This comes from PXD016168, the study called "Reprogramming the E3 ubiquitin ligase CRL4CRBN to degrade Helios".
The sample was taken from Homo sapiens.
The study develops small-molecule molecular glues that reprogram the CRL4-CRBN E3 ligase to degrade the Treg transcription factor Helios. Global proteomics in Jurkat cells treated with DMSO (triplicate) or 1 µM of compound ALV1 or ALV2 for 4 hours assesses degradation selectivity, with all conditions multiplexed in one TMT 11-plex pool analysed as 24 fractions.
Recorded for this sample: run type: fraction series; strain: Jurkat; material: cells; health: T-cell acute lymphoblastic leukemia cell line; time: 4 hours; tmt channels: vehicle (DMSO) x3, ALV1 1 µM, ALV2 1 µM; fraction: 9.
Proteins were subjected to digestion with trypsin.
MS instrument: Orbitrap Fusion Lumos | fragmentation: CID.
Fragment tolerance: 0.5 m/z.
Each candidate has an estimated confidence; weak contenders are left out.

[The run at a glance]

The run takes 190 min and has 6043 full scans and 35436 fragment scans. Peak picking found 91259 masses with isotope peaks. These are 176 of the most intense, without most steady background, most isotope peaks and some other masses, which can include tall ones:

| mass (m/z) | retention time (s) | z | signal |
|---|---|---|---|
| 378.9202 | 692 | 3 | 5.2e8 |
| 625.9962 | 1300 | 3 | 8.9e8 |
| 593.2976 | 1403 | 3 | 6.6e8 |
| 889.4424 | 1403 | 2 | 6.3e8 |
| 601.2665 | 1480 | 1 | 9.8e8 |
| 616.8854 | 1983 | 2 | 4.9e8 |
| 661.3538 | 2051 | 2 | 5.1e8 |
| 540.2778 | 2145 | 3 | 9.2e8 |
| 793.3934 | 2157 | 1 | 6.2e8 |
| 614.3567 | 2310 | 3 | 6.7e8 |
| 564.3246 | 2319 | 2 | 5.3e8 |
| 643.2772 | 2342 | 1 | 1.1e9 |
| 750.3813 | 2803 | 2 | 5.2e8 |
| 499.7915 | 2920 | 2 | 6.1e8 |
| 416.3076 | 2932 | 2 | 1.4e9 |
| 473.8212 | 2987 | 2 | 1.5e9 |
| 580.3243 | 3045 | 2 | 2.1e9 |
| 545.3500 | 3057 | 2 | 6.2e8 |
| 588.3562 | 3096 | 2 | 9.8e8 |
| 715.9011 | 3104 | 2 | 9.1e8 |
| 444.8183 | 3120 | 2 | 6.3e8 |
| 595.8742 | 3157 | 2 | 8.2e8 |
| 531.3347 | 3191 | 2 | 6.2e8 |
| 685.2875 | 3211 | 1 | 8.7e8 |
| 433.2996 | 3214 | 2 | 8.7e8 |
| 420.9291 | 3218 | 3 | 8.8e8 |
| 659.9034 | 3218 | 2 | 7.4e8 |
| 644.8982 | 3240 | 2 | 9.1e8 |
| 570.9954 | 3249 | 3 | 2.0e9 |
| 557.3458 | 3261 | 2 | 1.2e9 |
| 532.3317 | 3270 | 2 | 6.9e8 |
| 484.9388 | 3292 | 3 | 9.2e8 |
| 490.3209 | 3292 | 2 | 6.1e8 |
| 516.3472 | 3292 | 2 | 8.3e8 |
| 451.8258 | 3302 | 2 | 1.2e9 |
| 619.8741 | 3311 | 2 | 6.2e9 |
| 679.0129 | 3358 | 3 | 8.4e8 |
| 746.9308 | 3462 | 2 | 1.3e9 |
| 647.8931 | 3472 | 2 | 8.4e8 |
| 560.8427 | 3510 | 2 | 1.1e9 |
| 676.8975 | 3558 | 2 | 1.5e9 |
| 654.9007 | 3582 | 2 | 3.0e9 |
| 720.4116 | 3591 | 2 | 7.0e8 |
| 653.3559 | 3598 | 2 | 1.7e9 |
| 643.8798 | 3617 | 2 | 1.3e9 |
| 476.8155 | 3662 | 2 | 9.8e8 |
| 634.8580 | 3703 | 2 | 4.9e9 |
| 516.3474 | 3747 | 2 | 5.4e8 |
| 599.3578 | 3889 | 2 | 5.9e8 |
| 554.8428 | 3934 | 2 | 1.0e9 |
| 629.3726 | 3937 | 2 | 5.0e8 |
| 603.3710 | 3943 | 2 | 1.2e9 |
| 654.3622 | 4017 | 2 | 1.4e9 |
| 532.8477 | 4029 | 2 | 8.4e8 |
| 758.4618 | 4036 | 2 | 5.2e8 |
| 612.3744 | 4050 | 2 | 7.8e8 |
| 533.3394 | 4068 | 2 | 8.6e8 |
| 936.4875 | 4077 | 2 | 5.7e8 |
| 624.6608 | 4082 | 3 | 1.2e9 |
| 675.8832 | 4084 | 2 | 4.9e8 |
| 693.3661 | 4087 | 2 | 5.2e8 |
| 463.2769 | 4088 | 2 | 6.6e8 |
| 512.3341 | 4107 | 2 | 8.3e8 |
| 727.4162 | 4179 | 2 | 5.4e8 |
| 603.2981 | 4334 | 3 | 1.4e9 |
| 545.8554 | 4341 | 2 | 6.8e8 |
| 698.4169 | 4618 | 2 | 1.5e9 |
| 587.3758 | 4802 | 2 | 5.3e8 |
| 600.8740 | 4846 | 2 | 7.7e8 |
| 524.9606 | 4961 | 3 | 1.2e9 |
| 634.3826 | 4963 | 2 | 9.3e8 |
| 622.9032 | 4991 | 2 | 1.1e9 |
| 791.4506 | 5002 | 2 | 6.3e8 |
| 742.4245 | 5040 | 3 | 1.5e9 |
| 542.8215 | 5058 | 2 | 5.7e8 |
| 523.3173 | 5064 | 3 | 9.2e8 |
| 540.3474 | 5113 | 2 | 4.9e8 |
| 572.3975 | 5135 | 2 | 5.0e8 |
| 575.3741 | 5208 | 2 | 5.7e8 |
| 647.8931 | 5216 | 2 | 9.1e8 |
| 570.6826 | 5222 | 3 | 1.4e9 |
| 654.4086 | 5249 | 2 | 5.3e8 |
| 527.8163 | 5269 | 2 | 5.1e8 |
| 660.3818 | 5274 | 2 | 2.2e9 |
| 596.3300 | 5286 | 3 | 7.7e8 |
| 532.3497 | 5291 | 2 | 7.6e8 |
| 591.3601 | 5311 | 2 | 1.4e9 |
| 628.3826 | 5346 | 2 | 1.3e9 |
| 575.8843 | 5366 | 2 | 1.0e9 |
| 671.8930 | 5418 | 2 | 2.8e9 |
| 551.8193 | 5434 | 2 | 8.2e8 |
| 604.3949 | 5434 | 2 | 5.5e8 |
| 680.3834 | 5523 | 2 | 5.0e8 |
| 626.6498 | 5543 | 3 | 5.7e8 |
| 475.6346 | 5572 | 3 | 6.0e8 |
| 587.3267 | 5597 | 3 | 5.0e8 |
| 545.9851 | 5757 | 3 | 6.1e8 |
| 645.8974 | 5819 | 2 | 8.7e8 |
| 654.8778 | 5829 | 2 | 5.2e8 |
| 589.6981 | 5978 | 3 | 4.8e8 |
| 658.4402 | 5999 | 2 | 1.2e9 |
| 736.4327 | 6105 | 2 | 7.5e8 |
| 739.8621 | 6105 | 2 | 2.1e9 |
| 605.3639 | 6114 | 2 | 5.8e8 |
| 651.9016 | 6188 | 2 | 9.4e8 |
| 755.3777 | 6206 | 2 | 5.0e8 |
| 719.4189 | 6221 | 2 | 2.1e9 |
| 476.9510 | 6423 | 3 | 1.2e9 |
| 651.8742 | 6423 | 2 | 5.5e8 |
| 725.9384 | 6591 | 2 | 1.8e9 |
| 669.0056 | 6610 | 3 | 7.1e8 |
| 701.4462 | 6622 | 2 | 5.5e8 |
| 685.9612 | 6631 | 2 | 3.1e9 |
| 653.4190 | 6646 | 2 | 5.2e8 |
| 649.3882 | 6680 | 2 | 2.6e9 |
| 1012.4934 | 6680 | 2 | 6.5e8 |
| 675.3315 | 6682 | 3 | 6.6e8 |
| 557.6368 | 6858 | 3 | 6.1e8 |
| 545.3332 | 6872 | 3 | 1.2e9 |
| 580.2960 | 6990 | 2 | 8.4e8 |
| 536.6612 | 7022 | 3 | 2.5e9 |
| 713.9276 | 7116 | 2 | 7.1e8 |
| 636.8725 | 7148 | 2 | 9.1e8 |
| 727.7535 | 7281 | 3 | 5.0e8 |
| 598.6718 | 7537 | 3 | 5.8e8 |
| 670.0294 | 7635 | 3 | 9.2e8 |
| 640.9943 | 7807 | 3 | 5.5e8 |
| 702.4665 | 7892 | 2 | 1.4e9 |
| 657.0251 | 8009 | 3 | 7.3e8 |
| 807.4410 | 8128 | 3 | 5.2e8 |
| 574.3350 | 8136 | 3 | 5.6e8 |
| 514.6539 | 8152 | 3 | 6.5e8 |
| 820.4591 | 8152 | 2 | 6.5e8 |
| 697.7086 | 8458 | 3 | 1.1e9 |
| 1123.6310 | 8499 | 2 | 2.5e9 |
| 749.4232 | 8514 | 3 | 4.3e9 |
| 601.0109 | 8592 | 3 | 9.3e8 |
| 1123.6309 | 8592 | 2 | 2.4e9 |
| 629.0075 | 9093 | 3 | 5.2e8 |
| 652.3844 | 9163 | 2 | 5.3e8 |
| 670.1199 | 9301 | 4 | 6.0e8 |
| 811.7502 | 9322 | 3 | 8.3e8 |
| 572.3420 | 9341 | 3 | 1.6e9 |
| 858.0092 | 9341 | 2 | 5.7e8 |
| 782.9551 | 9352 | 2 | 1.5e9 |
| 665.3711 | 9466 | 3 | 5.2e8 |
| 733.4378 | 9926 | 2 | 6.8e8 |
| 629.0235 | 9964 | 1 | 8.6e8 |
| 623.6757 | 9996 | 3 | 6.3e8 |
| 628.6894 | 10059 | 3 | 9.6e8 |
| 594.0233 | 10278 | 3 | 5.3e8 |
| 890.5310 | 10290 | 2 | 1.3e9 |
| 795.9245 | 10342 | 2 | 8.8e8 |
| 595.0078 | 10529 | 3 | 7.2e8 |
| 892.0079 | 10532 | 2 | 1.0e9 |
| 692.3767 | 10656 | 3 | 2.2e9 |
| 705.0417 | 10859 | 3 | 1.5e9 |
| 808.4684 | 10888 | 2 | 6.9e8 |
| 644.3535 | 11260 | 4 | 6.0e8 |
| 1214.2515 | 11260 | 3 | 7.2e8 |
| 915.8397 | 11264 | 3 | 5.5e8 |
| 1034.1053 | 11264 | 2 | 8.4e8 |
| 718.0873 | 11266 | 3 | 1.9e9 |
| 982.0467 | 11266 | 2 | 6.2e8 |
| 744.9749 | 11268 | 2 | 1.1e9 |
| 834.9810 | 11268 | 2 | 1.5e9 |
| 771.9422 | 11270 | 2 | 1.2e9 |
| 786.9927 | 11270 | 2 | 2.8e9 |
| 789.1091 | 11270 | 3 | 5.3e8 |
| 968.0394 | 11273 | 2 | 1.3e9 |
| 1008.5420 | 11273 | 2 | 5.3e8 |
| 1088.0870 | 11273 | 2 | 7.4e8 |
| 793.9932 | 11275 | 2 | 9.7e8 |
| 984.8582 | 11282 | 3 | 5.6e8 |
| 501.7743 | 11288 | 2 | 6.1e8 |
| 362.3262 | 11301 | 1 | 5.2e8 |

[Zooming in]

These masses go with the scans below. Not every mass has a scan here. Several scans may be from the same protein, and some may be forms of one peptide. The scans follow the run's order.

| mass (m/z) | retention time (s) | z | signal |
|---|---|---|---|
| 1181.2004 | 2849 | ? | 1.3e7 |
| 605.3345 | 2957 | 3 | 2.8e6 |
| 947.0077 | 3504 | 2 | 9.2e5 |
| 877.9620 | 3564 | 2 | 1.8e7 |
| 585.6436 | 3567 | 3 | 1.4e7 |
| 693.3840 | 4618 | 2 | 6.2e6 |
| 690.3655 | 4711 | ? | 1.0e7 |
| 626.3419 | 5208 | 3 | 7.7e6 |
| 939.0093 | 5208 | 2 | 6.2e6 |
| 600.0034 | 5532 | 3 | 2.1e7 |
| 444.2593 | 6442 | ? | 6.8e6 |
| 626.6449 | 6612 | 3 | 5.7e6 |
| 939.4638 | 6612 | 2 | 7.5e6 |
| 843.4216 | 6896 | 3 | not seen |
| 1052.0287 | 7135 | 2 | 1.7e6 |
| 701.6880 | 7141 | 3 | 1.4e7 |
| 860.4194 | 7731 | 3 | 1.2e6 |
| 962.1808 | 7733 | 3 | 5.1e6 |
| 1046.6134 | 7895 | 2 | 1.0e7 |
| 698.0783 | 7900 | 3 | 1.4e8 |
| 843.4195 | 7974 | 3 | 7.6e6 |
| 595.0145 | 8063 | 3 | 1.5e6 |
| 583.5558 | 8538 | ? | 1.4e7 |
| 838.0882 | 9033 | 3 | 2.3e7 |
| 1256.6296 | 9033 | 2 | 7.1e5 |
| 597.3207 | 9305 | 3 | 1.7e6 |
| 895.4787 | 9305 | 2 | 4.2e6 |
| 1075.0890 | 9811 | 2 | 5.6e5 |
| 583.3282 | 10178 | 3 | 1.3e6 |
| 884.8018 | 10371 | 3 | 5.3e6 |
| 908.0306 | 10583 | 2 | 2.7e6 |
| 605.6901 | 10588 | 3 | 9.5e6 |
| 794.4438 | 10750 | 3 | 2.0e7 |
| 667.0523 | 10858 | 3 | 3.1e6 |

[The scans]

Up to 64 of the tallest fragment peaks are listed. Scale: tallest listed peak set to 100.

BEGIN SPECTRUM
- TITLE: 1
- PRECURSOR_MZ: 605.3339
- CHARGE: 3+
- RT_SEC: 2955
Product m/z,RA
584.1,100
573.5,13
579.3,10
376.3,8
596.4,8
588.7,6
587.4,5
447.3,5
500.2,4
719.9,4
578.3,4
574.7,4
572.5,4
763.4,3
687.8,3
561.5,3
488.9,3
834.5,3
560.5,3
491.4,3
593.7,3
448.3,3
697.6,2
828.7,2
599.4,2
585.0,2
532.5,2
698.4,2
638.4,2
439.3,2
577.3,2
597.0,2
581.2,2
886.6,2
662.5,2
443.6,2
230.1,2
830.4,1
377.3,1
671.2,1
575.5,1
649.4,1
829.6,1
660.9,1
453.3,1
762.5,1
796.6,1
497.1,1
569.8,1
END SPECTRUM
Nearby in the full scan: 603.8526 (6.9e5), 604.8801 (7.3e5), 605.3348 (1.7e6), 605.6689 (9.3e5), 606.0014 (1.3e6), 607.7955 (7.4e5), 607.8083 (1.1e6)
Putative peptide: (tmt)-YRENIASLM(ox)DK(tmt), probability 90%
Protein: Serine/threonine-protein kinase VRK1 (VRK1, Q99986)
Fragment matches: 376.3: y(1); 491.4: y(2); 488.9: b(6)++; 719.9: b(10)++; 377.3: y(1) isotope

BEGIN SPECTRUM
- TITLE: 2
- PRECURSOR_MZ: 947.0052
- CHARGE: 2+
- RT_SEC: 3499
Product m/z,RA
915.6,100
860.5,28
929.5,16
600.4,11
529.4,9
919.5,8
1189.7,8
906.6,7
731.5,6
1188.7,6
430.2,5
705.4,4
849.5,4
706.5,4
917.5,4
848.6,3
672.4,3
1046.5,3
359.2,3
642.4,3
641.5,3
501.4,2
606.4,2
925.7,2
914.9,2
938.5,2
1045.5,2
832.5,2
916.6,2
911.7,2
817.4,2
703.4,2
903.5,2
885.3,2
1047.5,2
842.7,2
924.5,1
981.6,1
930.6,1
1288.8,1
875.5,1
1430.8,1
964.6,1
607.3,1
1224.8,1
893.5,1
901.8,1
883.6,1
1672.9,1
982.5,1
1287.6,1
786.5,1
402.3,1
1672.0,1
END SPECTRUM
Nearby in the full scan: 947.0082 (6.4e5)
Putative peptide: (tmt)-SM(ox)LQPQDIETEK(tmt), probability 90%
Protein: Myb/SANT-like DNA-binding domain-containing protein 4 (MSANTD4, Q8NCY6)
Fragment matches: 606.4: y(3); 848.6: y(5); 1188.7: y(8); 705.4: b(4); 359.2: y(1)-NH3

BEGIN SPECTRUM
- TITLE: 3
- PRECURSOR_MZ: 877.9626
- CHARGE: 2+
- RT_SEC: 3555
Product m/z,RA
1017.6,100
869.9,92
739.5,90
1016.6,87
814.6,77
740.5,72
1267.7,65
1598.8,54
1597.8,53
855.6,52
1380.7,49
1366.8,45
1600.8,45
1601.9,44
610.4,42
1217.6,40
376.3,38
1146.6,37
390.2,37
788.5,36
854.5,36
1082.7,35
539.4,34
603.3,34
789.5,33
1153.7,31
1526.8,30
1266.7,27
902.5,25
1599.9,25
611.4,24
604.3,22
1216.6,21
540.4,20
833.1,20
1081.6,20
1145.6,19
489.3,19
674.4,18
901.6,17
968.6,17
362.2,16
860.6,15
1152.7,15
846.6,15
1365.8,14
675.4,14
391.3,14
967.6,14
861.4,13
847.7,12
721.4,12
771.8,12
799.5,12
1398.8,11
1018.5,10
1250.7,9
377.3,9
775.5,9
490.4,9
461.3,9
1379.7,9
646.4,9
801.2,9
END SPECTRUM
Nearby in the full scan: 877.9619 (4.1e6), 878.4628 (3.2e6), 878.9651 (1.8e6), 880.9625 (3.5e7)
Putative peptide: (tmt)-C(cam)VNANIDEAYK(tmt), probability 99%
Protein: Replication factor C subunit 2 (RFC2, P35250)
Fragment matches: 376.3: y(1); 539.4: y(2); 610.4: y(3); 739.5: y(4); 854.5: y(5); 967.6: y(6); 1081.6: y(7); 1152.7: y(8); 1266.7: y(9); 1365.8: y(10); 390.2: b(1); 489.3: b(2); 603.3: b(3); 674.4: b(4); 788.5: b(5); 901.6: b(6); 1016.6: b(7); 1145.6: b(8); 1216.6: b(9); 1379.7: b(10); 721.4: y(4)-H2O; 362.2: a(1); 461.3: a(2); 646.4: a(4); 377.3: y(1) isotope; 391.3: b(1) isotope

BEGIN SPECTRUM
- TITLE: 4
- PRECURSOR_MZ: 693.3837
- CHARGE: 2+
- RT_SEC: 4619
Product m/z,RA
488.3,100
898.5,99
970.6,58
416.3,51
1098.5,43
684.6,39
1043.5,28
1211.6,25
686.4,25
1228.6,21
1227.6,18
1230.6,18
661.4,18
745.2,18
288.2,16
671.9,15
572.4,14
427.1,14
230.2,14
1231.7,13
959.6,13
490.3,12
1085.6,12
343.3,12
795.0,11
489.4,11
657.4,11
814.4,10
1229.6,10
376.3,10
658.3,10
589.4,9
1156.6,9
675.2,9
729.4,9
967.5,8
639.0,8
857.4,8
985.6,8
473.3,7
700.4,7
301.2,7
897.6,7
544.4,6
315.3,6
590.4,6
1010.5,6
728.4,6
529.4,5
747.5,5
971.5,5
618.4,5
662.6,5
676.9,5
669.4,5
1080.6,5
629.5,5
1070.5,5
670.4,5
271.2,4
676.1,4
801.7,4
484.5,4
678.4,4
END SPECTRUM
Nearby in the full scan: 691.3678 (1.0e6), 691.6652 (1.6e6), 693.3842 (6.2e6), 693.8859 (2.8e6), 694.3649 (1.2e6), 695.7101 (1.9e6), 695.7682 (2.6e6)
Putative peptide: (tmt)-AN(deam)GVNPDSLLR, probability 99%
Protein: Integrator complex subunit 2 (INTS2, Q9H0H0)
Fragment matches: 288.2: y(2); 488.3: y(4); 700.4: y(6); 814.4: y(7); 970.6: y(9); 1085.6: y(10); 301.2: b(1); 416.3: b(2); 473.3: b(3); 572.4: b(4); 686.4: b(5); 898.5: b(7); 985.6: b(8); 1098.5: b(9); 1211.6: b(10); 271.2: y(2)-NH3; 669.4: b(5)-NH3; 967.5: b(8)-H2O; 1080.6: b(9)-H2O; 544.4: a(4); 1070.5: a(9); 684.6: prec-H2O++; 489.4: y(4) isotope; 971.5: y(9) isotope

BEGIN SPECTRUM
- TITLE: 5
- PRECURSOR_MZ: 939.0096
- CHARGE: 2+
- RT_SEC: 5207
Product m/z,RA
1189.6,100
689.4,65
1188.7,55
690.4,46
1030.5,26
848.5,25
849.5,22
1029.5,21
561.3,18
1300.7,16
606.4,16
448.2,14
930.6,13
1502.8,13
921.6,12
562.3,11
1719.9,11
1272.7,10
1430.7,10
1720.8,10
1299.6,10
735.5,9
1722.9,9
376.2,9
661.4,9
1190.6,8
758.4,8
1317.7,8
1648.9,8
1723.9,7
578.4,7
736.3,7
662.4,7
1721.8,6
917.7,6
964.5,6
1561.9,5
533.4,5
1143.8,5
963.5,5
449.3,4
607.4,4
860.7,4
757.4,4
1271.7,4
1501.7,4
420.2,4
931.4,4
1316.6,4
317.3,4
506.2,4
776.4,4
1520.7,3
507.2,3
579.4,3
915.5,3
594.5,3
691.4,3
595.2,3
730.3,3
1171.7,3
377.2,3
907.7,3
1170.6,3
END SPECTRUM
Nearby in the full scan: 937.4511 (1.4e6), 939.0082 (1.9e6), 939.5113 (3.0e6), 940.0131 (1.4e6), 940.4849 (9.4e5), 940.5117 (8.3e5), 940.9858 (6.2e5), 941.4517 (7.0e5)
Relative to scan 2, this peptide measures about 15.99 Da lighter. Recurring here: that scan's y(3), y(5) and y(8). Shifted by that mass: scan 2's b(4) to 689.4.
Putative peptide: (tmt)-SMLQPQDIETEK(tmt), probability 99%
Protein: Myb/SANT-like DNA-binding domain-containing protein 4 (MSANTD4, Q8NCY6)
Fragment matches: 376.2: y(1); 606.4: y(3); 735.5: y(4); 848.5: y(5); 963.5: y(6); 1188.7: y(8); 1316.6: y(9); 317.3: b(1); 448.2: b(2); 561.3: b(3); 689.4: b(4); 1029.5: b(7); 1271.7: b(9); 1501.7: b(11); 1170.6: y(8)-H2O; 1171.7: y(8)-NH3; 1299.6: y(9)-NH3; 420.2: a(2); 533.4: a(3); 661.4: a(4); 758.4: a(5); 377.2: y(1) isotope; 449.3: b(2) isotope; 607.4: y(3) isotope

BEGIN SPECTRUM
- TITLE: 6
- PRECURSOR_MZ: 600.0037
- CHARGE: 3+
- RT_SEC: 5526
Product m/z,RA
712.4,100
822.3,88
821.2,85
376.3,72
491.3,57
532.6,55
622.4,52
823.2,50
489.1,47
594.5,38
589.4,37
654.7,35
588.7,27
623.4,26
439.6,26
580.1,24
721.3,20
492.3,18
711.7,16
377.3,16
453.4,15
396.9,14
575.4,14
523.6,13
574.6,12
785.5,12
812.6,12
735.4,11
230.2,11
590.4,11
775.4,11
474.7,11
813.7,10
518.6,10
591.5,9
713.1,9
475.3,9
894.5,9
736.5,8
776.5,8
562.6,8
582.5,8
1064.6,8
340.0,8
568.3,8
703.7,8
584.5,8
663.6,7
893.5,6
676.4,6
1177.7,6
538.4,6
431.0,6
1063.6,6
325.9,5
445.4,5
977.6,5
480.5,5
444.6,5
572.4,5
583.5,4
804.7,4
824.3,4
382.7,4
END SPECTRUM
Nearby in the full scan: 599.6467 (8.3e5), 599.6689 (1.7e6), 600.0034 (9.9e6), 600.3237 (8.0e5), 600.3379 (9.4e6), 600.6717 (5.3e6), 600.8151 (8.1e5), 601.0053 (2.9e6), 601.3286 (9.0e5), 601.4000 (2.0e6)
Relative to scan 1, the neutral mass is about 15.99 Da lighter. Recurring here: that scan's b(6)++, y(1) and y(2). Shifted by that mass, divided by the ion's charge: scan 1's b(10)++ to 711.7.
Putative peptide: (tmt)-YRENIASLMDK(tmt), probability 99%
Protein: Serine/threonine-protein kinase VRK1 (VRK1, Q99986)
Fragment matches: 376.3: y(1); 491.3: y(2); 622.4: y(3); 735.4: y(4); 822.3: y(5); 893.5: y(6); 340.0: b(3)++; 396.9: b(4)++; 453.4: b(5)++; 489.1: b(6)++; 1063.6: b(7); 532.6: b(7)++; 588.7: b(8)++; 654.7: b(9)++; 711.7: b(10)++; 775.4: b(4)-NH3; 377.3: y(1) isotope; 492.3: y(2) isotope; 623.4: y(3) isotope; 823.2: y(5) isotope

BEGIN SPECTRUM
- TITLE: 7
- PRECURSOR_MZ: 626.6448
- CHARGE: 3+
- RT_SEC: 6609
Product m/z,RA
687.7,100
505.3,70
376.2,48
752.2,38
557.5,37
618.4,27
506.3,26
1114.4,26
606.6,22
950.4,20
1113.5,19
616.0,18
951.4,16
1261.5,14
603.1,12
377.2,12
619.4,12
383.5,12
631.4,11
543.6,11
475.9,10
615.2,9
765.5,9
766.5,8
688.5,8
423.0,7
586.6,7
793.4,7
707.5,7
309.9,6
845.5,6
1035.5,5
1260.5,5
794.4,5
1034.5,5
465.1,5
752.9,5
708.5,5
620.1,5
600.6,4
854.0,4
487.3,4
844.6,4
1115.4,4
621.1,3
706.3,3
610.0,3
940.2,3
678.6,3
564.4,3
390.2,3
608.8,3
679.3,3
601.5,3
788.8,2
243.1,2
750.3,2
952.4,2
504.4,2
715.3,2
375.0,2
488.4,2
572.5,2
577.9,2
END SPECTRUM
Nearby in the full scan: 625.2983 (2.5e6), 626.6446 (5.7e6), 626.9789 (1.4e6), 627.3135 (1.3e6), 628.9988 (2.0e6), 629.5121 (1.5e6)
Putative peptide: (tmt)-VC(cam)GC(cam)DEYFLEK(tmt), probability 99%
Protein: Phosphatidylinositol 4,5-bisphosphate 3-kinase catalytic subunit alpha isoform (PIK3CA, P42336)
Fragment matches: 376.2: y(1); 505.3: y(2); 618.4: y(3); 309.9: y(3)++; 765.5: y(4); 383.5: y(4)++; 706.3: b(4); 950.4: b(6); 475.9: b(6)++; 1113.5: b(7); 557.5: b(7)++; 1260.5: b(8); 687.7: b(9)++; 752.2: b(10)++; 487.3: y(2)-H2O; 377.2: y(1) isotope; 506.3: y(2) isotope; 619.4: y(3) isotope

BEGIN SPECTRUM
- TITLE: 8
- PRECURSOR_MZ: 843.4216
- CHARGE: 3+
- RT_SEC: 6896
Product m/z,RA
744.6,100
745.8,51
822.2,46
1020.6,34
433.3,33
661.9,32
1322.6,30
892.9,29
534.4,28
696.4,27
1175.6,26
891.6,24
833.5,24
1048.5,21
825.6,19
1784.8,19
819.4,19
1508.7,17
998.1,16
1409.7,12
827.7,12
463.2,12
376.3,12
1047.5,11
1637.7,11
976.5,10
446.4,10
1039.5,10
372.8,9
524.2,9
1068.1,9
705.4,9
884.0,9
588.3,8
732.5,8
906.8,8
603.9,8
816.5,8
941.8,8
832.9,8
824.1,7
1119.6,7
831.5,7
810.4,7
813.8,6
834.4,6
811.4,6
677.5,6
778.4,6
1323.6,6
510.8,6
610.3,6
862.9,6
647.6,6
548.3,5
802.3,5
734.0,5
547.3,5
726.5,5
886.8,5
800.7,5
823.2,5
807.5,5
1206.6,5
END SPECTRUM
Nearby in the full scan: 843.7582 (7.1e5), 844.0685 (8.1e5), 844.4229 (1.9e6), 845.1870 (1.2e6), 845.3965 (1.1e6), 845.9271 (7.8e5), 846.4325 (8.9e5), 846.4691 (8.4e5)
Putative peptide: (tmt)-EGMGQDEAQFSVEM(ox)PLTGK(tmt), probability 99%
Protein: Splicing factor Cactin (CACTIN, Q8WUQ7)
Fragment matches: 376.3: y(1); 433.3: y(2); 534.4: y(3); 647.6: y(4); 744.6: y(5); 372.8: y(5)++; 891.6: y(6); 446.4: y(6)++; 1020.6: y(7); 510.8: y(7)++; 1119.6: y(8); 1206.6: y(9); 603.9: y(9)++; 677.5: y(10)++; 547.3: b(3); 976.5: b(7); 1047.5: b(8); 1175.6: b(9); 588.3: b(9)++; 1322.6: b(10); 661.9: b(10)++; 1409.7: b(11); 705.4: b(11)++; 1508.7: b(12); 1637.7: b(13); 1784.8: b(14); 892.9: b(14)++; 998.1: b(16)++; 726.5: y(5)-H2O; 696.4: b(11)-H2O++; 745.8: b(12)-H2O++; 810.4: b(13)-H2O++; 884.0: b(14)-H2O++; 1039.5: b(17)-H2O++; 1068.1: b(18)-H2O++; 732.5: b(5) or y(11)-H2O++; 819.4: b(13)++ or a(6); 1323.6: b(10) isotope

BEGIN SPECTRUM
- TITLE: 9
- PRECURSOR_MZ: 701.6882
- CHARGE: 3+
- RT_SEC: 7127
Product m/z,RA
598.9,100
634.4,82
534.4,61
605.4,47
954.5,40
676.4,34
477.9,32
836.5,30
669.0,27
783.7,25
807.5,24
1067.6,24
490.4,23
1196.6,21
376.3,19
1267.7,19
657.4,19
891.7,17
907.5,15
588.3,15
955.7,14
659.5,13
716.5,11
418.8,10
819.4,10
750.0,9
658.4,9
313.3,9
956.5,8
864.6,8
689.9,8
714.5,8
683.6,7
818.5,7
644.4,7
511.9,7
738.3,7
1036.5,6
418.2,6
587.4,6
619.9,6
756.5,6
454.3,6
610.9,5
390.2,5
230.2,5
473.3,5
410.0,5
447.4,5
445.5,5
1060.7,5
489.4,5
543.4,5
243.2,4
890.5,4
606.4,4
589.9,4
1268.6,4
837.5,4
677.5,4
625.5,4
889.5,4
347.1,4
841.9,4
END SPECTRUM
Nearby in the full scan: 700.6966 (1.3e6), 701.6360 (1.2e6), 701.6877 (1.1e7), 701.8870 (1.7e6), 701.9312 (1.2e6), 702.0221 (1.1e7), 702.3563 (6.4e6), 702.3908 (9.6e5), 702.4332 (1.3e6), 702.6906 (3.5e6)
Putative peptide: (tmt)-STPEYFLEAC(cam)ADNK(tmt), probability 99%
Protein: Splicing factor Cactin (CACTIN, Q8WUQ7)
Fragment matches: 376.3: y(1); 490.4: y(2); 605.4: y(3); 676.4: y(4); 836.5: y(5); 418.8: y(5)++; 907.5: y(6); 454.3: y(6)++; 1036.5: y(7); 418.2: b(2); 644.4: b(4); 807.5: b(5); 954.5: b(6); 477.9: b(6)++; 1067.6: b(7); 534.4: b(7)++; 1196.6: b(8); 598.9: b(8)++; 1267.7: b(9); 634.4: b(9)++; 714.5: b(10)++; 750.0: b(11)++; 864.6: b(13)++; 473.3: y(2)-NH3; 587.4: y(3)-H2O; 588.3: y(3)-NH3; 659.5: y(4)-NH3; 818.5: y(5)-H2O; 819.4: y(5)-NH3; 889.5: y(6)-H2O; 890.5: y(6)-NH3; 589.9: b(8)-H2O++; 625.5: b(9)-H2O++; 390.2: a(2); 606.4: y(3) isotope; 677.5: y(4) isotope; 837.5: y(5) isotope; 1268.6: b(9) isotope

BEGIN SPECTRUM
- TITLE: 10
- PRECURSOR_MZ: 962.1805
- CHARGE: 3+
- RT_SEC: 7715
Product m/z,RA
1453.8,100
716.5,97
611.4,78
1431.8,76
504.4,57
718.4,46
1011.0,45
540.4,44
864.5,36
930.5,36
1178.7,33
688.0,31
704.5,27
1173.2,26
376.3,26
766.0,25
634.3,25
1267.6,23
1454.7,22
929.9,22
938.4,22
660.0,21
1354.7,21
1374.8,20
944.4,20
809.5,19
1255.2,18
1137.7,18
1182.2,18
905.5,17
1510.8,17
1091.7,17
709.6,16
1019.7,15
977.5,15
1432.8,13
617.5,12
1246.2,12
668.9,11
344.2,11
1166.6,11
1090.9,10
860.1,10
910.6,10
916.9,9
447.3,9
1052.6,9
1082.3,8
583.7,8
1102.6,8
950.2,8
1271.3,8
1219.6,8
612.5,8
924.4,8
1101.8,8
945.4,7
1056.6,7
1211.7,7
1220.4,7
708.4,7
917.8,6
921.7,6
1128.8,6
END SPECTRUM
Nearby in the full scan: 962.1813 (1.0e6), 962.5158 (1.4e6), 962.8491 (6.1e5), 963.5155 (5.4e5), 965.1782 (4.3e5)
Putative peptide: (tmt)-NPVAPTENNTSVGPVSNLC(cam)SLGAK(tmt), probability 99%
Protein: RAS guanyl-releasing protein 1 (RASGRP1, O95267)
Fragment matches: 376.3: y(1); 447.3: y(2); 504.4: y(3); 617.5: y(4); 704.5: y(5); 864.5: y(6); 977.5: y(7); 1091.7: y(8); 1178.7: y(9); 1374.8: y(11); 688.0: y(11)++; 1431.8: y(12); 716.5: y(12)++; 766.0: y(13)++; 860.1: y(15)++; 916.9: y(16)++; 1137.7: y(20)++; 1173.2: y(21)++; 1271.3: y(23)++; 344.2: b(1); 540.4: b(3); 611.4: b(4); 708.4: b(5); 938.4: b(7); 1052.6: b(8); 1166.6: b(9); 1267.6: b(10); 1354.7: b(11); 1453.8: b(12); 1510.8: b(13); 1011.0: b(18)++; 1219.6: b(22)++; 1255.2: b(23)++; 1128.8: y(20)-H2O++; 718.4: b(12)-H2O++; 1082.3: b(19)-H2O++; 1182.2: b(21)-H2O++; 1246.2: b(23)-H2O++; 809.5: b(6) or y(14)++; 612.5: b(4) isotope; 1432.8: y(12) isotope; 1454.7: b(12) isotope

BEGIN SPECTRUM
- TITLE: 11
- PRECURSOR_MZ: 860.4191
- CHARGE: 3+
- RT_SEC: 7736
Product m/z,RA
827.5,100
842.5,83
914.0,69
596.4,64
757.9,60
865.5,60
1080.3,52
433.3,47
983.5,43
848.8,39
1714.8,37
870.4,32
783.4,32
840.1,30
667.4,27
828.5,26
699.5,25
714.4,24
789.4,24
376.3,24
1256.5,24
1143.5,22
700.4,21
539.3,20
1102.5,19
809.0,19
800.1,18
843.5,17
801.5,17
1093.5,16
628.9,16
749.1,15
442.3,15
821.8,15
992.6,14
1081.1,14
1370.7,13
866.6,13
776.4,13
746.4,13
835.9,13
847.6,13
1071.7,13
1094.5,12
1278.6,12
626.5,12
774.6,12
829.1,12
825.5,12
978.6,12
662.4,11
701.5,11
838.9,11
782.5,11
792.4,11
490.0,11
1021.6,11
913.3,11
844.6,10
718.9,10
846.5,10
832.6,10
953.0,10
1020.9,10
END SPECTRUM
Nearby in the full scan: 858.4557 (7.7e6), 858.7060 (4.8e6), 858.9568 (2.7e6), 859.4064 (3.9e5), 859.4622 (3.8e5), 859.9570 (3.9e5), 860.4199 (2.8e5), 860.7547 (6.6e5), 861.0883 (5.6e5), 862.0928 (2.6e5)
Putative peptide: (tmt)-SFENS(ph)PGDLGNSSLPTAGYK(tmt), probability 85%
Protein: Protein AF-10 (MLLT10, P55197)
Fragment matches: 376.3: y(1); 539.3: y(2); 596.4: y(3); 667.4: y(4); 865.5: y(6); 433.3: y(6)++; 978.6: y(7); 490.0: y(7)++; 662.4: y(11)++; 718.9: y(12)++; 1143.5: b(8); 1256.5: b(9); 628.9: b(9)++; 714.4: b(11)++; 757.9: b(12)++; 801.5: b(13)++; 1714.8: b(14); 992.6: b(17)++; 1020.9: b(18)++; 1102.5: b(19)++; 847.6: y(6)-H2O; 792.4: b(13)-H2O++; 809.0: b(14)-H3PO4++; 848.8: b(14)-H2O++; 983.5: b(17)-H2O++; 1093.5: b(19)-H2O++; 776.4: b(5)-H3PO4 or y(13)++; 827.5: prec-H3PO4+++; 866.6: y(6) isotope

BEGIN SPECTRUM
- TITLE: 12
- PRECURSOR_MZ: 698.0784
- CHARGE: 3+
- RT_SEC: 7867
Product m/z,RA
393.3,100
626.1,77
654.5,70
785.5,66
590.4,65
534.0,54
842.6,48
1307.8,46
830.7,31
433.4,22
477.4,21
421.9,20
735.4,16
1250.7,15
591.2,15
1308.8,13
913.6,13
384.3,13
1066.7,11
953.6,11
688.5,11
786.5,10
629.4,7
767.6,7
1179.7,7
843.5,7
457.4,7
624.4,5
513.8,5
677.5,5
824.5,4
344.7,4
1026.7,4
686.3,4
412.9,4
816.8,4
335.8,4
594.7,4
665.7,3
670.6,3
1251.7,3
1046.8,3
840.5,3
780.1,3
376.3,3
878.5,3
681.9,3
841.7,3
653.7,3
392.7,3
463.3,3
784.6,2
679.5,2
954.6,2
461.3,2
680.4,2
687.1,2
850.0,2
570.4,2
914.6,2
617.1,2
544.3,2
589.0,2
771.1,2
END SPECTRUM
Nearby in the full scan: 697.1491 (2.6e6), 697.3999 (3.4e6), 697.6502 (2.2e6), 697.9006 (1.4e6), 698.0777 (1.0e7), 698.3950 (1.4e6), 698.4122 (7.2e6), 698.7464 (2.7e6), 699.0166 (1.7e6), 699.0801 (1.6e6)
Putative peptide: (tmt)-EGNVPNIIIAGPPGTGK(tmt), probability 99%
Protein: Replication factor C subunit 2 (RFC2, P35250)
Fragment matches: 376.3: y(1); 433.4: y(2); 688.5: y(5); 344.7: y(5)++; 785.5: y(6); 393.3: y(6)++; 842.6: y(7); 421.9: y(7)++; 913.6: y(8); 457.4: y(8)++; 1026.7: y(9); 513.8: y(9)++; 629.4: b(4); 840.5: b(6); 953.6: b(7); 477.4: b(7)++; 1066.7: b(8); 534.0: b(8)++; 1179.7: b(9); 590.4: b(9)++; 1250.7: b(10); 626.1: b(10)++; 1307.8: b(11); 654.5: b(11)++; 780.1: b(14)++; 830.7: b(15)++; 767.6: y(6)-H2O; 824.5: y(7)-H2O; 786.5: y(6) isotope; 843.5: y(7) isotope; 914.6: y(8) isotope; 954.6: b(7) isotope; 1251.7: b(10) isotope; 1308.8: b(11) isotope

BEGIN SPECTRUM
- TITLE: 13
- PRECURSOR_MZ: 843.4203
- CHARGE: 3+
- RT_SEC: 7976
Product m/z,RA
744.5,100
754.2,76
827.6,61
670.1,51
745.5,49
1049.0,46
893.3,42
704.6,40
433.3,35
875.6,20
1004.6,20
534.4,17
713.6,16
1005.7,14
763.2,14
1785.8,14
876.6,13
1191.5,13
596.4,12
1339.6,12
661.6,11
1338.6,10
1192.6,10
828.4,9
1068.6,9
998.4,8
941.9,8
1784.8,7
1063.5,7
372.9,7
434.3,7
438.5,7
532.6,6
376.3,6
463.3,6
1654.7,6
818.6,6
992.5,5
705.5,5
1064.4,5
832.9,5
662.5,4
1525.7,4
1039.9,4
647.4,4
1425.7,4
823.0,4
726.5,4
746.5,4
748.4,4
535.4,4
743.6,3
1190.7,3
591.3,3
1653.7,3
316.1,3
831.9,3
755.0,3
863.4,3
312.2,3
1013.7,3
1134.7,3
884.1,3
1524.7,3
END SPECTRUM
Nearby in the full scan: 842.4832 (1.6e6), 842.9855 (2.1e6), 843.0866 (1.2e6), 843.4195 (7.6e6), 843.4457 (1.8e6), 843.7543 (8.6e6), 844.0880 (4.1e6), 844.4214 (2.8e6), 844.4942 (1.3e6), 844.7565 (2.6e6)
The same precursor as scan 8, but 18 min later. A modification may sit on another residue here, which would move the fragments between the two sites. Recurring here: that scan's b(14)++, b(16)++, y(1), y(2), y(3), y(4), y(5) and y(5)++.
Putative peptide: (tmt)-EGM(ox)GQDEAQFSVEMPLTGK(tmt), probability 99%
Protein: Splicing factor Cactin (CACTIN, Q8WUQ7)
Fragment matches: 376.3: y(1); 433.3: y(2); 534.4: y(3); 647.4: y(4); 744.5: y(5); 372.9: y(5)++; 875.6: y(6); 438.5: y(6)++; 1004.6: y(7); 1190.7: y(9); 748.4: b(5); 863.4: b(6); 992.5: b(7); 1063.5: b(8); 1191.5: b(9); 1338.6: b(10); 670.1: b(10)++; 1425.7: b(11); 713.6: b(11)++; 1524.7: b(12); 763.2: b(12)++; 1653.7: b(13); 827.6: b(13)++; 1784.8: b(14); 893.3: b(14)++; 998.4: b(16)++; 1049.0: b(17)++; 726.5: y(5)-H2O; 704.6: b(11)-H2O++; 754.2: b(12)-H2O++; 818.6: b(13)-H2O++; 884.1: b(14)-H2O++; 434.3: y(2) isotope; 745.5: y(5) isotope; 876.6: y(6) isotope; 1005.7: y(7) isotope; 1064.4: b(8) isotope; 1192.6: b(9) isotope

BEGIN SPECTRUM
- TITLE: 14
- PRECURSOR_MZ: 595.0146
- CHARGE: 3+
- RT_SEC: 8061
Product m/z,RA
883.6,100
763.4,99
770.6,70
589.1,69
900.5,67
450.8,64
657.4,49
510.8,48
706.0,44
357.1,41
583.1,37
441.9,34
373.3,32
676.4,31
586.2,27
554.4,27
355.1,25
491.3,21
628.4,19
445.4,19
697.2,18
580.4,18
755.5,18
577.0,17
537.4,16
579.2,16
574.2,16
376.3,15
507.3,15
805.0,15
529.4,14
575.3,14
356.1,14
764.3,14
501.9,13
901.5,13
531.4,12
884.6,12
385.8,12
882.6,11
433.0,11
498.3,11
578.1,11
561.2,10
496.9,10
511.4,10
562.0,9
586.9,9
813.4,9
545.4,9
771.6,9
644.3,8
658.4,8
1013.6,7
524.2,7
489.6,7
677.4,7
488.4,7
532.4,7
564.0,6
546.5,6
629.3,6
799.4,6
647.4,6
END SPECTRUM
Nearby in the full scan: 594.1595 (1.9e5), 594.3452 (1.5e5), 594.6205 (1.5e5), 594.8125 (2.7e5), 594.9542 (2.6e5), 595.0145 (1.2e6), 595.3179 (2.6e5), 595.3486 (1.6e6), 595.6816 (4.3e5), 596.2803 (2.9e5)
Putative peptide: (tmt)-SVLQLLHSTSDVVR, probability 99%
Protein: LisH domain-containing protein ARMC9 (ARMC9, Q7Z3E5)
Fragment matches: 373.3: y(3); 488.4: y(4); 676.4: y(6); 763.4: y(7); 900.5: y(8); 450.8: y(8)++; 1013.6: y(9); 507.3: y(9)++; 564.0: y(10)++; 489.6: y(13)+++; 529.4: b(3); 657.4: b(4); 770.6: b(5); 883.6: b(6); 510.8: b(7)++; 554.4: b(8)++; 706.0: b(11)++; 755.5: b(12)++; 805.0: b(13)++; 501.9: b(7)-H2O++; 545.4: b(8)-H2O++; 589.1: prec-H2O+++; 677.4: y(6) isotope; 764.3: y(7) isotope; 771.6: b(5) isotope; 884.6: b(6) isotope; 901.5: y(8) isotope

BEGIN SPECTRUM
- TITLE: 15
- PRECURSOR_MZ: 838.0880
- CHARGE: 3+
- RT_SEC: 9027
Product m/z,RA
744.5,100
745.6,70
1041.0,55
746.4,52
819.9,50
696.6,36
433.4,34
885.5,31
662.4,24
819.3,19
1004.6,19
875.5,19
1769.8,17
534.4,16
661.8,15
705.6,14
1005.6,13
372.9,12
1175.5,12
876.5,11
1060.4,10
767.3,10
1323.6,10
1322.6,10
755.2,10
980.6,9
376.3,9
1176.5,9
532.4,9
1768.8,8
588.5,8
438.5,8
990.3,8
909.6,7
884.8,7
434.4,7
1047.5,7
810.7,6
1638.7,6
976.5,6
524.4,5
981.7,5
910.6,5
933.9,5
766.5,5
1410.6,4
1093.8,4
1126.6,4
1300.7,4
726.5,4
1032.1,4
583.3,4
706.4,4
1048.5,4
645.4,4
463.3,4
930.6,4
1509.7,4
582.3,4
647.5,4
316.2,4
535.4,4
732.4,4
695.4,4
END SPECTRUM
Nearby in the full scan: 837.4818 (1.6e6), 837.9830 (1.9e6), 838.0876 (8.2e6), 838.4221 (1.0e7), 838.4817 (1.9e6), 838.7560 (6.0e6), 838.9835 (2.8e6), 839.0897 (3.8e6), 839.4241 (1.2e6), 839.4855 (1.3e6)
Relative to scan 13, this peptide measures about 16.00 Da lighter. Shared peaks include that scan's y(2), y(3), y(4), y(5), y(5)++, y(6), y(6)++ and y(7). Shifted by that mass: that scan's b(5) to 732.4, b(7) to 976.5, b(8) to 1047.5, b(9) to 1175.5, b(10) to 1322.6.
Putative peptide: (tmt)-EGMGQDEAQFSVEMPLTGK(tmt), probability 99%
Protein: Splicing factor Cactin (CACTIN, Q8WUQ7)
Fragment matches: 376.3: y(1); 433.4: y(2); 534.4: y(3); 647.5: y(4); 744.5: y(5); 372.9: y(5)++; 875.5: y(6); 438.5: y(6)++; 1004.6: y(7); 732.4: b(5); 976.5: b(7); 1047.5: b(8); 1175.5: b(9); 588.5: b(9)++; 1322.6: b(10); 661.8: b(10)++; 705.6: b(11)++; 755.2: b(12)++; 1768.8: b(14); 884.8: b(14)++; 1041.0: b(17)++; 726.5: y(5)-H2O; 696.6: b(11)-H2O++; 819.3: b(13)++ or a(6); 434.4: y(2) isotope; 535.4: y(3) isotope; 876.5: y(6) isotope; 1005.6: y(7) isotope; 1048.5: b(8) isotope; 1176.5: b(9) isotope; 1323.6: b(10) isotope

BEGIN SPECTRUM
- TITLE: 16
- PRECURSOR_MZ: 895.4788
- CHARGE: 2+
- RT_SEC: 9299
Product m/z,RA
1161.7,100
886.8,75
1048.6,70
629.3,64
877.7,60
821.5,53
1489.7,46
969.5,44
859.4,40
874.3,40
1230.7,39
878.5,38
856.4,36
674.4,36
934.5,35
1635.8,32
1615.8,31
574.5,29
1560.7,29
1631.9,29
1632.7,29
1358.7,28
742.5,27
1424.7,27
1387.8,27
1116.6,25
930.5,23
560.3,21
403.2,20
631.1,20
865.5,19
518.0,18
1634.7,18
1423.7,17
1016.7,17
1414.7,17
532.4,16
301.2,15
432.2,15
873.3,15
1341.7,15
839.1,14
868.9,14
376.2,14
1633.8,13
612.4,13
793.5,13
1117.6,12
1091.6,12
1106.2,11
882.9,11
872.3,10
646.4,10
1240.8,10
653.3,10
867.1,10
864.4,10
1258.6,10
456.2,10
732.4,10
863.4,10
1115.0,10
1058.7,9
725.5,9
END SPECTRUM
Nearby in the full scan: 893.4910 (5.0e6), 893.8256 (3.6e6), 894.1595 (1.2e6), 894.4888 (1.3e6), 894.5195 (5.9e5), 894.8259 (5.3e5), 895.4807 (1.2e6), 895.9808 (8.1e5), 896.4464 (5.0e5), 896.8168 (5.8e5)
Putative peptide: (tmt)-AMQNFLNLPEVER, probability 99%
Protein: DNA-binding protein SATB2 (SATB2, Q9UPW6)
Fragment matches: 403.2: y(3); 629.3: y(5); 742.5: y(6); 856.4: y(7); 969.5: y(8); 1116.6: y(9); 1230.7: y(10); 1358.7: y(11); 1489.7: y(12); 301.2: b(1); 432.2: b(2); 560.3: b(3); 674.4: b(4); 821.5: b(5); 934.5: b(6); 1048.6: b(7); 1161.7: b(8); 1258.6: b(9); 1387.8: b(10); 1615.8: b(12); 612.4: y(5)-NH3; 1341.7: y(11)-NH3; 646.4: a(4); 793.5: a(5); 532.4: a(3) or y(4); 886.8: prec-H2O++; 1117.6: y(9) isotope

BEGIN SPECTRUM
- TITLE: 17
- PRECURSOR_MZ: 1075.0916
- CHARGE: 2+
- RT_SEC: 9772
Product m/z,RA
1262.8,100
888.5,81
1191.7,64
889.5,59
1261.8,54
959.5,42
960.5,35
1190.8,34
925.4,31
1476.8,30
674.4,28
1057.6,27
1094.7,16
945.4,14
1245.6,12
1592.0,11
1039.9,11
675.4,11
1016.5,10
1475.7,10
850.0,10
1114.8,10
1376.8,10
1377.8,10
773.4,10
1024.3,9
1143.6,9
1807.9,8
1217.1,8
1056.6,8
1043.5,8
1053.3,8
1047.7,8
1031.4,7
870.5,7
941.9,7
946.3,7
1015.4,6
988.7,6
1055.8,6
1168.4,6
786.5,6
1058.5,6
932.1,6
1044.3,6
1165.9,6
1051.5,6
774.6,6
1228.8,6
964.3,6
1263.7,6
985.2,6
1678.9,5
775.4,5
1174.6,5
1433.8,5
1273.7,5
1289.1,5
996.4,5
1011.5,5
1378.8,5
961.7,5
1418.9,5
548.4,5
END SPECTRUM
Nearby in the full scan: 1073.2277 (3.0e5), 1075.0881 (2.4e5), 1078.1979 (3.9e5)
Putative peptide: (tmt)-LSEDVDAPPPLGGAELALR, probability 90%
Protein: E3 ubiquitin-protein ligase MGRN1 (MGRN1, O60291)
Fragment matches: 786.5: y(8); 1190.8: y(12); 1261.8: y(13); 1376.8: y(14); 1475.7: y(15); 674.4: b(4); 773.4: b(5); 888.5: b(6); 959.5: b(7); 1056.6: b(8); 870.5: b(6)-H2O; 675.4: b(4) isotope; 774.6: b(5) isotope; 889.5: b(6) isotope; 1377.8: y(14) isotope

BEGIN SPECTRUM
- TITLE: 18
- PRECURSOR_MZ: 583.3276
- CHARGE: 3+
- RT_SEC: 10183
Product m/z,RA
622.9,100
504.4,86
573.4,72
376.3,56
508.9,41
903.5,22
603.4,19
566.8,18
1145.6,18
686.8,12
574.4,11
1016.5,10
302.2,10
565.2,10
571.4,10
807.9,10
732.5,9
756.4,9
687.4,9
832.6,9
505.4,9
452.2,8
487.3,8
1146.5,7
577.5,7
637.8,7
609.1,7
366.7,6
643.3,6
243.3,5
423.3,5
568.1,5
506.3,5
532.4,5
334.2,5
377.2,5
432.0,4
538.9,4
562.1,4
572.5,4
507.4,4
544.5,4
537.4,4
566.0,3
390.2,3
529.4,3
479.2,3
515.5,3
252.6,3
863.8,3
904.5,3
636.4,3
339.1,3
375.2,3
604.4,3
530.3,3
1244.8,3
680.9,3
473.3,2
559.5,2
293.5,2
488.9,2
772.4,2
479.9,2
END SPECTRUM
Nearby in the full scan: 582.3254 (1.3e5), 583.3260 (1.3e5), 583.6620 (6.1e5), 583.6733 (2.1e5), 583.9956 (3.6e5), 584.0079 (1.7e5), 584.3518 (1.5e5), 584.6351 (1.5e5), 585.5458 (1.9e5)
Putative peptide: (tmt)-TDYFFLEVQK(tmt), probability 99%
Protein: Zinc finger ZZ-type and EF-hand domain-containing protein 1 (ZZEF1, O43149)
Fragment matches: 376.3: y(1); 504.4: y(2); 603.4: y(3); 302.2: y(3)++; 732.5: y(4); 366.7: y(4)++; 423.3: y(5)++; 756.4: b(4); 903.5: b(5); 452.2: b(5)++; 1016.5: b(6); 508.9: b(6)++; 1145.6: b(7); 573.4: b(7)++; 1244.8: b(8); 622.9: b(8)++; 686.8: b(9)++; 487.3: y(2)-NH3; 377.2: y(1) isotope; 505.4: y(2) isotope; 604.4: y(3) isotope; 904.5: b(5) isotope; 1146.5: b(7) isotope

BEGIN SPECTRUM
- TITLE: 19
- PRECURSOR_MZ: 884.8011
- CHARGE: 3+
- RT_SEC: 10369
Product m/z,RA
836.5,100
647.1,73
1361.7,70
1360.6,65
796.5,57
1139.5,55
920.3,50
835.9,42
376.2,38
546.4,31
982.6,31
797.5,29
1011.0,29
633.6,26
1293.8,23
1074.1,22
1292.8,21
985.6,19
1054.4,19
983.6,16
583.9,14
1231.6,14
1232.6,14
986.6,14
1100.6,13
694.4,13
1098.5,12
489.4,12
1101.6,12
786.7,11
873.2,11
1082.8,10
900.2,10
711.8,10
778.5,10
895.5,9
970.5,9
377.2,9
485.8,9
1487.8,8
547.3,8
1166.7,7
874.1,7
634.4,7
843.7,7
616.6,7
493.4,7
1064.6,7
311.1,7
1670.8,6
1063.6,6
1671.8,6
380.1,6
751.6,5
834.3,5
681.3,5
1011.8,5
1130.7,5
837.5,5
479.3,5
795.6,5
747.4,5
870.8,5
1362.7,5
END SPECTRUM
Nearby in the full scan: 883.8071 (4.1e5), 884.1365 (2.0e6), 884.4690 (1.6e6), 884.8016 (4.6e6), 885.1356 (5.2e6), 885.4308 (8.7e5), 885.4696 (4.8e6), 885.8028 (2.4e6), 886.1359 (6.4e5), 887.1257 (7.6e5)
Putative peptide: (tmt)-IVEEADVDMEPNVSVYSGLK(tmt), probability 99%
Protein: Integrator complex subunit 2 (INTS2, Q9H0H0)
Fragment matches: 376.2: y(1); 489.4: y(2); 546.4: y(3); 633.6: y(4); 796.5: y(5); 895.5: y(6); 982.6: y(7); 1292.8: y(10); 647.1: y(10)++; 711.8: y(11)++; 834.3: y(13)++; 985.6: b(7); 493.4: b(7)++; 1100.6: b(8); 1231.6: b(9); 1360.6: b(10); 786.7: b(12)++; 1670.8: b(13); 835.9: b(13)++; 1011.0: b(16)++; 1054.4: b(17)++; 1082.8: b(18)++; 1139.5: b(19)++; 778.5: y(5)-H2O; 1063.6: y(8)-H2O; 1064.6: y(8)-NH3; 920.3: b(15)-H2O++; 377.2: y(1) isotope; 547.3: y(3) isotope; 634.4: y(4) isotope; 797.5: y(5) isotope; 983.6: y(7) isotope; 986.6: b(7) isotope; 1101.6: b(8) isotope; 1361.7: b(10) isotope; 1671.8: b(13) isotope

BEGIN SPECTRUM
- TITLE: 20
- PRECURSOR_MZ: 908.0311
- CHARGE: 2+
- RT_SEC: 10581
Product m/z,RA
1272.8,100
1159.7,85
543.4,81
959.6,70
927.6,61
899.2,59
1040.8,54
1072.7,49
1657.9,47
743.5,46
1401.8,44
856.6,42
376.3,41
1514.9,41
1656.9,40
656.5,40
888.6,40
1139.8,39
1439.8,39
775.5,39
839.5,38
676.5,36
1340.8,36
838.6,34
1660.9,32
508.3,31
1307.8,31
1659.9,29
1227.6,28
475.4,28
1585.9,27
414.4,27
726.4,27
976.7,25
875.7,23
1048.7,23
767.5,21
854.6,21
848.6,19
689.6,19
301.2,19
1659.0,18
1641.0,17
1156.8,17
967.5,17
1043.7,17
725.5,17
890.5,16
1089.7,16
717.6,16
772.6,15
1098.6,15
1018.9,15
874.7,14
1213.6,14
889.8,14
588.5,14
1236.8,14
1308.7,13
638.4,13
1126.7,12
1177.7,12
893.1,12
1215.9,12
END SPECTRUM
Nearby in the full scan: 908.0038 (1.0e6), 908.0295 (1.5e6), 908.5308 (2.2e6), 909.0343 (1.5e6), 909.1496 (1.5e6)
Putative peptide: (tmt)-ALELSLALVNSSNVR, probability 99%
Protein: AP-1 complex subunit gamma-like 2 (AP1G2, O75843)
Fragment matches: 475.4: y(4); 676.5: y(6); 775.5: y(7); 888.6: y(8); 959.6: y(9); 1072.7: y(10); 1159.7: y(11); 1272.8: y(12); 1401.8: y(13); 1514.9: y(14); 301.2: b(1); 414.4: b(2); 543.4: b(3); 656.5: b(4); 743.5: b(5); 856.6: b(6); 927.6: b(7); 1040.8: b(8); 1139.8: b(9); 1340.8: b(11); 1641.0: b(14); 638.4: b(4)-H2O; 725.5: b(5)-H2O; 838.6: b(6)-H2O; 1236.8: b(10)-NH3; 899.2: prec-H2O++

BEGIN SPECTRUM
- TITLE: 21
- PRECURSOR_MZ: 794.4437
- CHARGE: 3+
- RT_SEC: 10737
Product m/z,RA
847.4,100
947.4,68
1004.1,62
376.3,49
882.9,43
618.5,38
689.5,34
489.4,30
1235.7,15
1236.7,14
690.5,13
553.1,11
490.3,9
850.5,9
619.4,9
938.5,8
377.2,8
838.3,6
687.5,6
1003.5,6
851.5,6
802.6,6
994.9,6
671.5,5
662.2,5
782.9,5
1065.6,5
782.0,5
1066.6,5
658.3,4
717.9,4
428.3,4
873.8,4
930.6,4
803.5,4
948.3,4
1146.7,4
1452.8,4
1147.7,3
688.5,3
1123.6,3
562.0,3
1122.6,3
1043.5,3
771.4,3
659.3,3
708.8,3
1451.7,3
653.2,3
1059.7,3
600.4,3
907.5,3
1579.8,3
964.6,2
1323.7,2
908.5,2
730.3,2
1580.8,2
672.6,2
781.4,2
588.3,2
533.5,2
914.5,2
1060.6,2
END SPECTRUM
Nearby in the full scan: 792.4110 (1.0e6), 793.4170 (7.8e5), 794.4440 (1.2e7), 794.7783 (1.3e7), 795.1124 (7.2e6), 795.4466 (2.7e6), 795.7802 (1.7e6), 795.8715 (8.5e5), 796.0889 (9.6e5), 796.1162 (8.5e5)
Putative peptide: (tmt)-VVC(cam)VYGGTGISEQIAELK(tmt), probability 99%
Protein: Probable ATP-dependent RNA helicase DDX46 (DDX46, Q7L014)
Fragment matches: 376.3: y(1); 489.4: y(2); 618.5: y(3); 689.5: y(4); 802.6: y(5); 930.6: y(6); 1059.7: y(7); 1146.7: y(8); 428.3: b(2); 588.3: b(3); 687.5: b(4); 850.5: b(5); 907.5: b(6); 964.6: b(7); 1065.6: b(8); 1122.6: b(9); 562.0: b(9)++; 1235.7: b(10); 662.2: b(11)++; 1451.7: b(12); 1579.8: b(13); 847.4: b(14)++; 882.9: b(15)++; 947.4: b(16)++; 600.4: y(3)-H2O; 671.5: y(4)-H2O; 553.1: b(9)-H2O++; 377.2: y(1) isotope; 490.3: y(2) isotope; 619.4: y(3) isotope; 688.5: b(4) isotope; 690.5: y(4) isotope; 803.5: y(5) isotope; 1060.6: y(7) isotope; 1147.7: y(8) isotope; 1236.7: b(10) isotope; 1580.8: b(13) isotope

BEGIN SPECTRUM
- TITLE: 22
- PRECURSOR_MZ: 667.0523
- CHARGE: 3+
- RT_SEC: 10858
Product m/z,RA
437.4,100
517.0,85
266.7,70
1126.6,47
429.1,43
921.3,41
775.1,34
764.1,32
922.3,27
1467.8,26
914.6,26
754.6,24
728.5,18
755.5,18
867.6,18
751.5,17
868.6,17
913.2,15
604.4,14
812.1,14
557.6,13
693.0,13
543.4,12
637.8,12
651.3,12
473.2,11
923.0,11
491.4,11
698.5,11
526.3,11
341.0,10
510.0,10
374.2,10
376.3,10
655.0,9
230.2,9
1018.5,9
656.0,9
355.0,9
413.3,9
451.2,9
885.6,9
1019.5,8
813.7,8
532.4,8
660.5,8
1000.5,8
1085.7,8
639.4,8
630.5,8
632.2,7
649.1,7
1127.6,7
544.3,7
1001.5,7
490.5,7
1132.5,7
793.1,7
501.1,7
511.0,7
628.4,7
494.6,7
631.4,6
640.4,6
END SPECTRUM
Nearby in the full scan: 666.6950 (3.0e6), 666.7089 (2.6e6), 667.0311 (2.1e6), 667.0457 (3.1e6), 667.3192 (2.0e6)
Putative peptide: (tmt)-FNIFYPDLIDK(tmt)R, probability 99%
Protein: Splicing factor Cactin (CACTIN, Q8WUQ7)
Fragment matches: 532.4: y(2); 266.7: y(2)++; 437.4: y(5)++; 1085.7: y(7); 543.4: y(7)++; 698.5: y(9)++; 812.1: y(11)++; 491.4: b(2); 604.4: b(3); 751.5: b(4); 914.6: b(5); 1126.6: b(7); 1467.8: b(10); 913.2: b(11)++; 630.5: y(3)-NH3; 473.2: b(2)-H2O; 1127.6: b(7) isotope

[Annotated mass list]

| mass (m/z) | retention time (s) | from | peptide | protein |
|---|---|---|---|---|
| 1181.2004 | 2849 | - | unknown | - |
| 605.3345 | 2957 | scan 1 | (tmt)-YRENIASLM(ox)DK(tmt) | VRK1 |
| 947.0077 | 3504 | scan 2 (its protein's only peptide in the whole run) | (tmt)-SM(ox)LQPQDIETEK(tmt) | MSANTD4 (rests on one peptide) |
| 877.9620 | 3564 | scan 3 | (tmt)-C(cam)VNANIDEAYK(tmt) | RFC2 |
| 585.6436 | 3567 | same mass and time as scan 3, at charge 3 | (tmt)-C(cam)VNANIDEAYK(tmt) | RFC2 |
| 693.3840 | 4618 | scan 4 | (tmt)-AN(deam)GVNPDSLLR | INTS2 |
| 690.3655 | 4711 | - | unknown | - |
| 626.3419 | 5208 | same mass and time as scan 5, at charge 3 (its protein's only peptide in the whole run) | (tmt)-SMLQPQDIETEK(tmt) | MSANTD4 (rests on one peptide) |
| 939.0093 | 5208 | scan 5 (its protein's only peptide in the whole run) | (tmt)-SMLQPQDIETEK(tmt) | MSANTD4 (rests on one peptide) |
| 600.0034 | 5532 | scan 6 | (tmt)-YRENIASLMDK(tmt) | VRK1 |
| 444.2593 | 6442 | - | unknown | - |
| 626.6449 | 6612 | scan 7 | (tmt)-VC(cam)GC(cam)DEYFLEK(tmt) | PIK3CA |
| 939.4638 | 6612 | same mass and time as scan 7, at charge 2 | (tmt)-VC(cam)GC(cam)DEYFLEK(tmt) | PIK3CA |
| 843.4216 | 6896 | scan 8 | (tmt)-EGMGQDEAQFSVEM(ox)PLTGK(tmt) | CACTIN |
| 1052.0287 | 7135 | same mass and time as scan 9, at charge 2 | (tmt)-STPEYFLEAC(cam)ADNK(tmt) | CACTIN |
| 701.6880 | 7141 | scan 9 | (tmt)-STPEYFLEAC(cam)ADNK(tmt) | CACTIN |
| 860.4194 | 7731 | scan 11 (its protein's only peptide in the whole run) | (tmt)-SFENS(ph)PGDLGNSSLPTAGYK(tmt) | MLLT10 (rests on one peptide) |
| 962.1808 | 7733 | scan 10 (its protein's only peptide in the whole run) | (tmt)-NPVAPTENNTSVGPVSNLC(cam)SLGAK(tmt) | RASGRP1 (rests on one peptide) |
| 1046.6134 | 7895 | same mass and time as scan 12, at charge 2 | (tmt)-EGNVPNIIIAGPPGTGK(tmt) | RFC2 |
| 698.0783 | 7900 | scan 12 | (tmt)-EGNVPNIIIAGPPGTGK(tmt) | RFC2 |
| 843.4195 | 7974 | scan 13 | (tmt)-EGM(ox)GQDEAQFSVEMPLTGK(tmt) | CACTIN |
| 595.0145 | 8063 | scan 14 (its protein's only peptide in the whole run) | (tmt)-SVLQLLHSTSDVVR | ARMC9 (rests on one peptide) |
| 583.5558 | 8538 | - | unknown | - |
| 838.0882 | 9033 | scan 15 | (tmt)-EGMGQDEAQFSVEMPLTGK(tmt) | CACTIN |
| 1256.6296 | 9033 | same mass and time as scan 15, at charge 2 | (tmt)-EGMGQDEAQFSVEMPLTGK(tmt) | CACTIN |
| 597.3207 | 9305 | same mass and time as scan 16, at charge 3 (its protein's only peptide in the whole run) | (tmt)-AMQNFLNLPEVER | SATB2 (rests on one peptide) |
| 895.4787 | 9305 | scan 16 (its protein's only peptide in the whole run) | (tmt)-AMQNFLNLPEVER | SATB2 (rests on one peptide) |
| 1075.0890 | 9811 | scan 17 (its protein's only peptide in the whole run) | (tmt)-LSEDVDAPPPLGGAELALR | MGRN1 (rests on one peptide) |
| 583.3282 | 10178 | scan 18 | (tmt)-TDYFFLEVQK(tmt) | ZZEF1 |
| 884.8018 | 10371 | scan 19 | (tmt)-IVEEADVDMEPNVSVYSGLK(tmt) | INTS2 |
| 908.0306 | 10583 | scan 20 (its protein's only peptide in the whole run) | (tmt)-ALELSLALVNSSNVR | AP1G2 (rests on one peptide) |
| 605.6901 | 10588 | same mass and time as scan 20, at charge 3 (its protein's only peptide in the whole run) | (tmt)-ALELSLALVNSSNVR | AP1G2 (rests on one peptide) |
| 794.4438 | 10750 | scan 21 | (tmt)-VVC(cam)VYGGTGISEQIAELK(tmt) | DDX46 |
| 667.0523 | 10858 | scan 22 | (tmt)-FNIFYPDLIDK(tmt)R | CACTIN |

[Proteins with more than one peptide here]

- Scans 3 and 12: 2 peptides of Replication factor C subunit 2 (RFC2, P35250). These scans cover residues 66-82 and 270-280 of its 354 residues.
- Scans 4 and 19: 2 peptides of Integrator complex subunit 2 (INTS2, Q9H0H0). These scans cover residues 359-378 and 954-964 of its 1204 residues.
- Scans 8, 9, 13, 15 and 22: 3 peptides of Splicing factor Cactin (CACTIN, Q8WUQ7). These scans cover residues 612-630 and 678-703 of its 758 residues.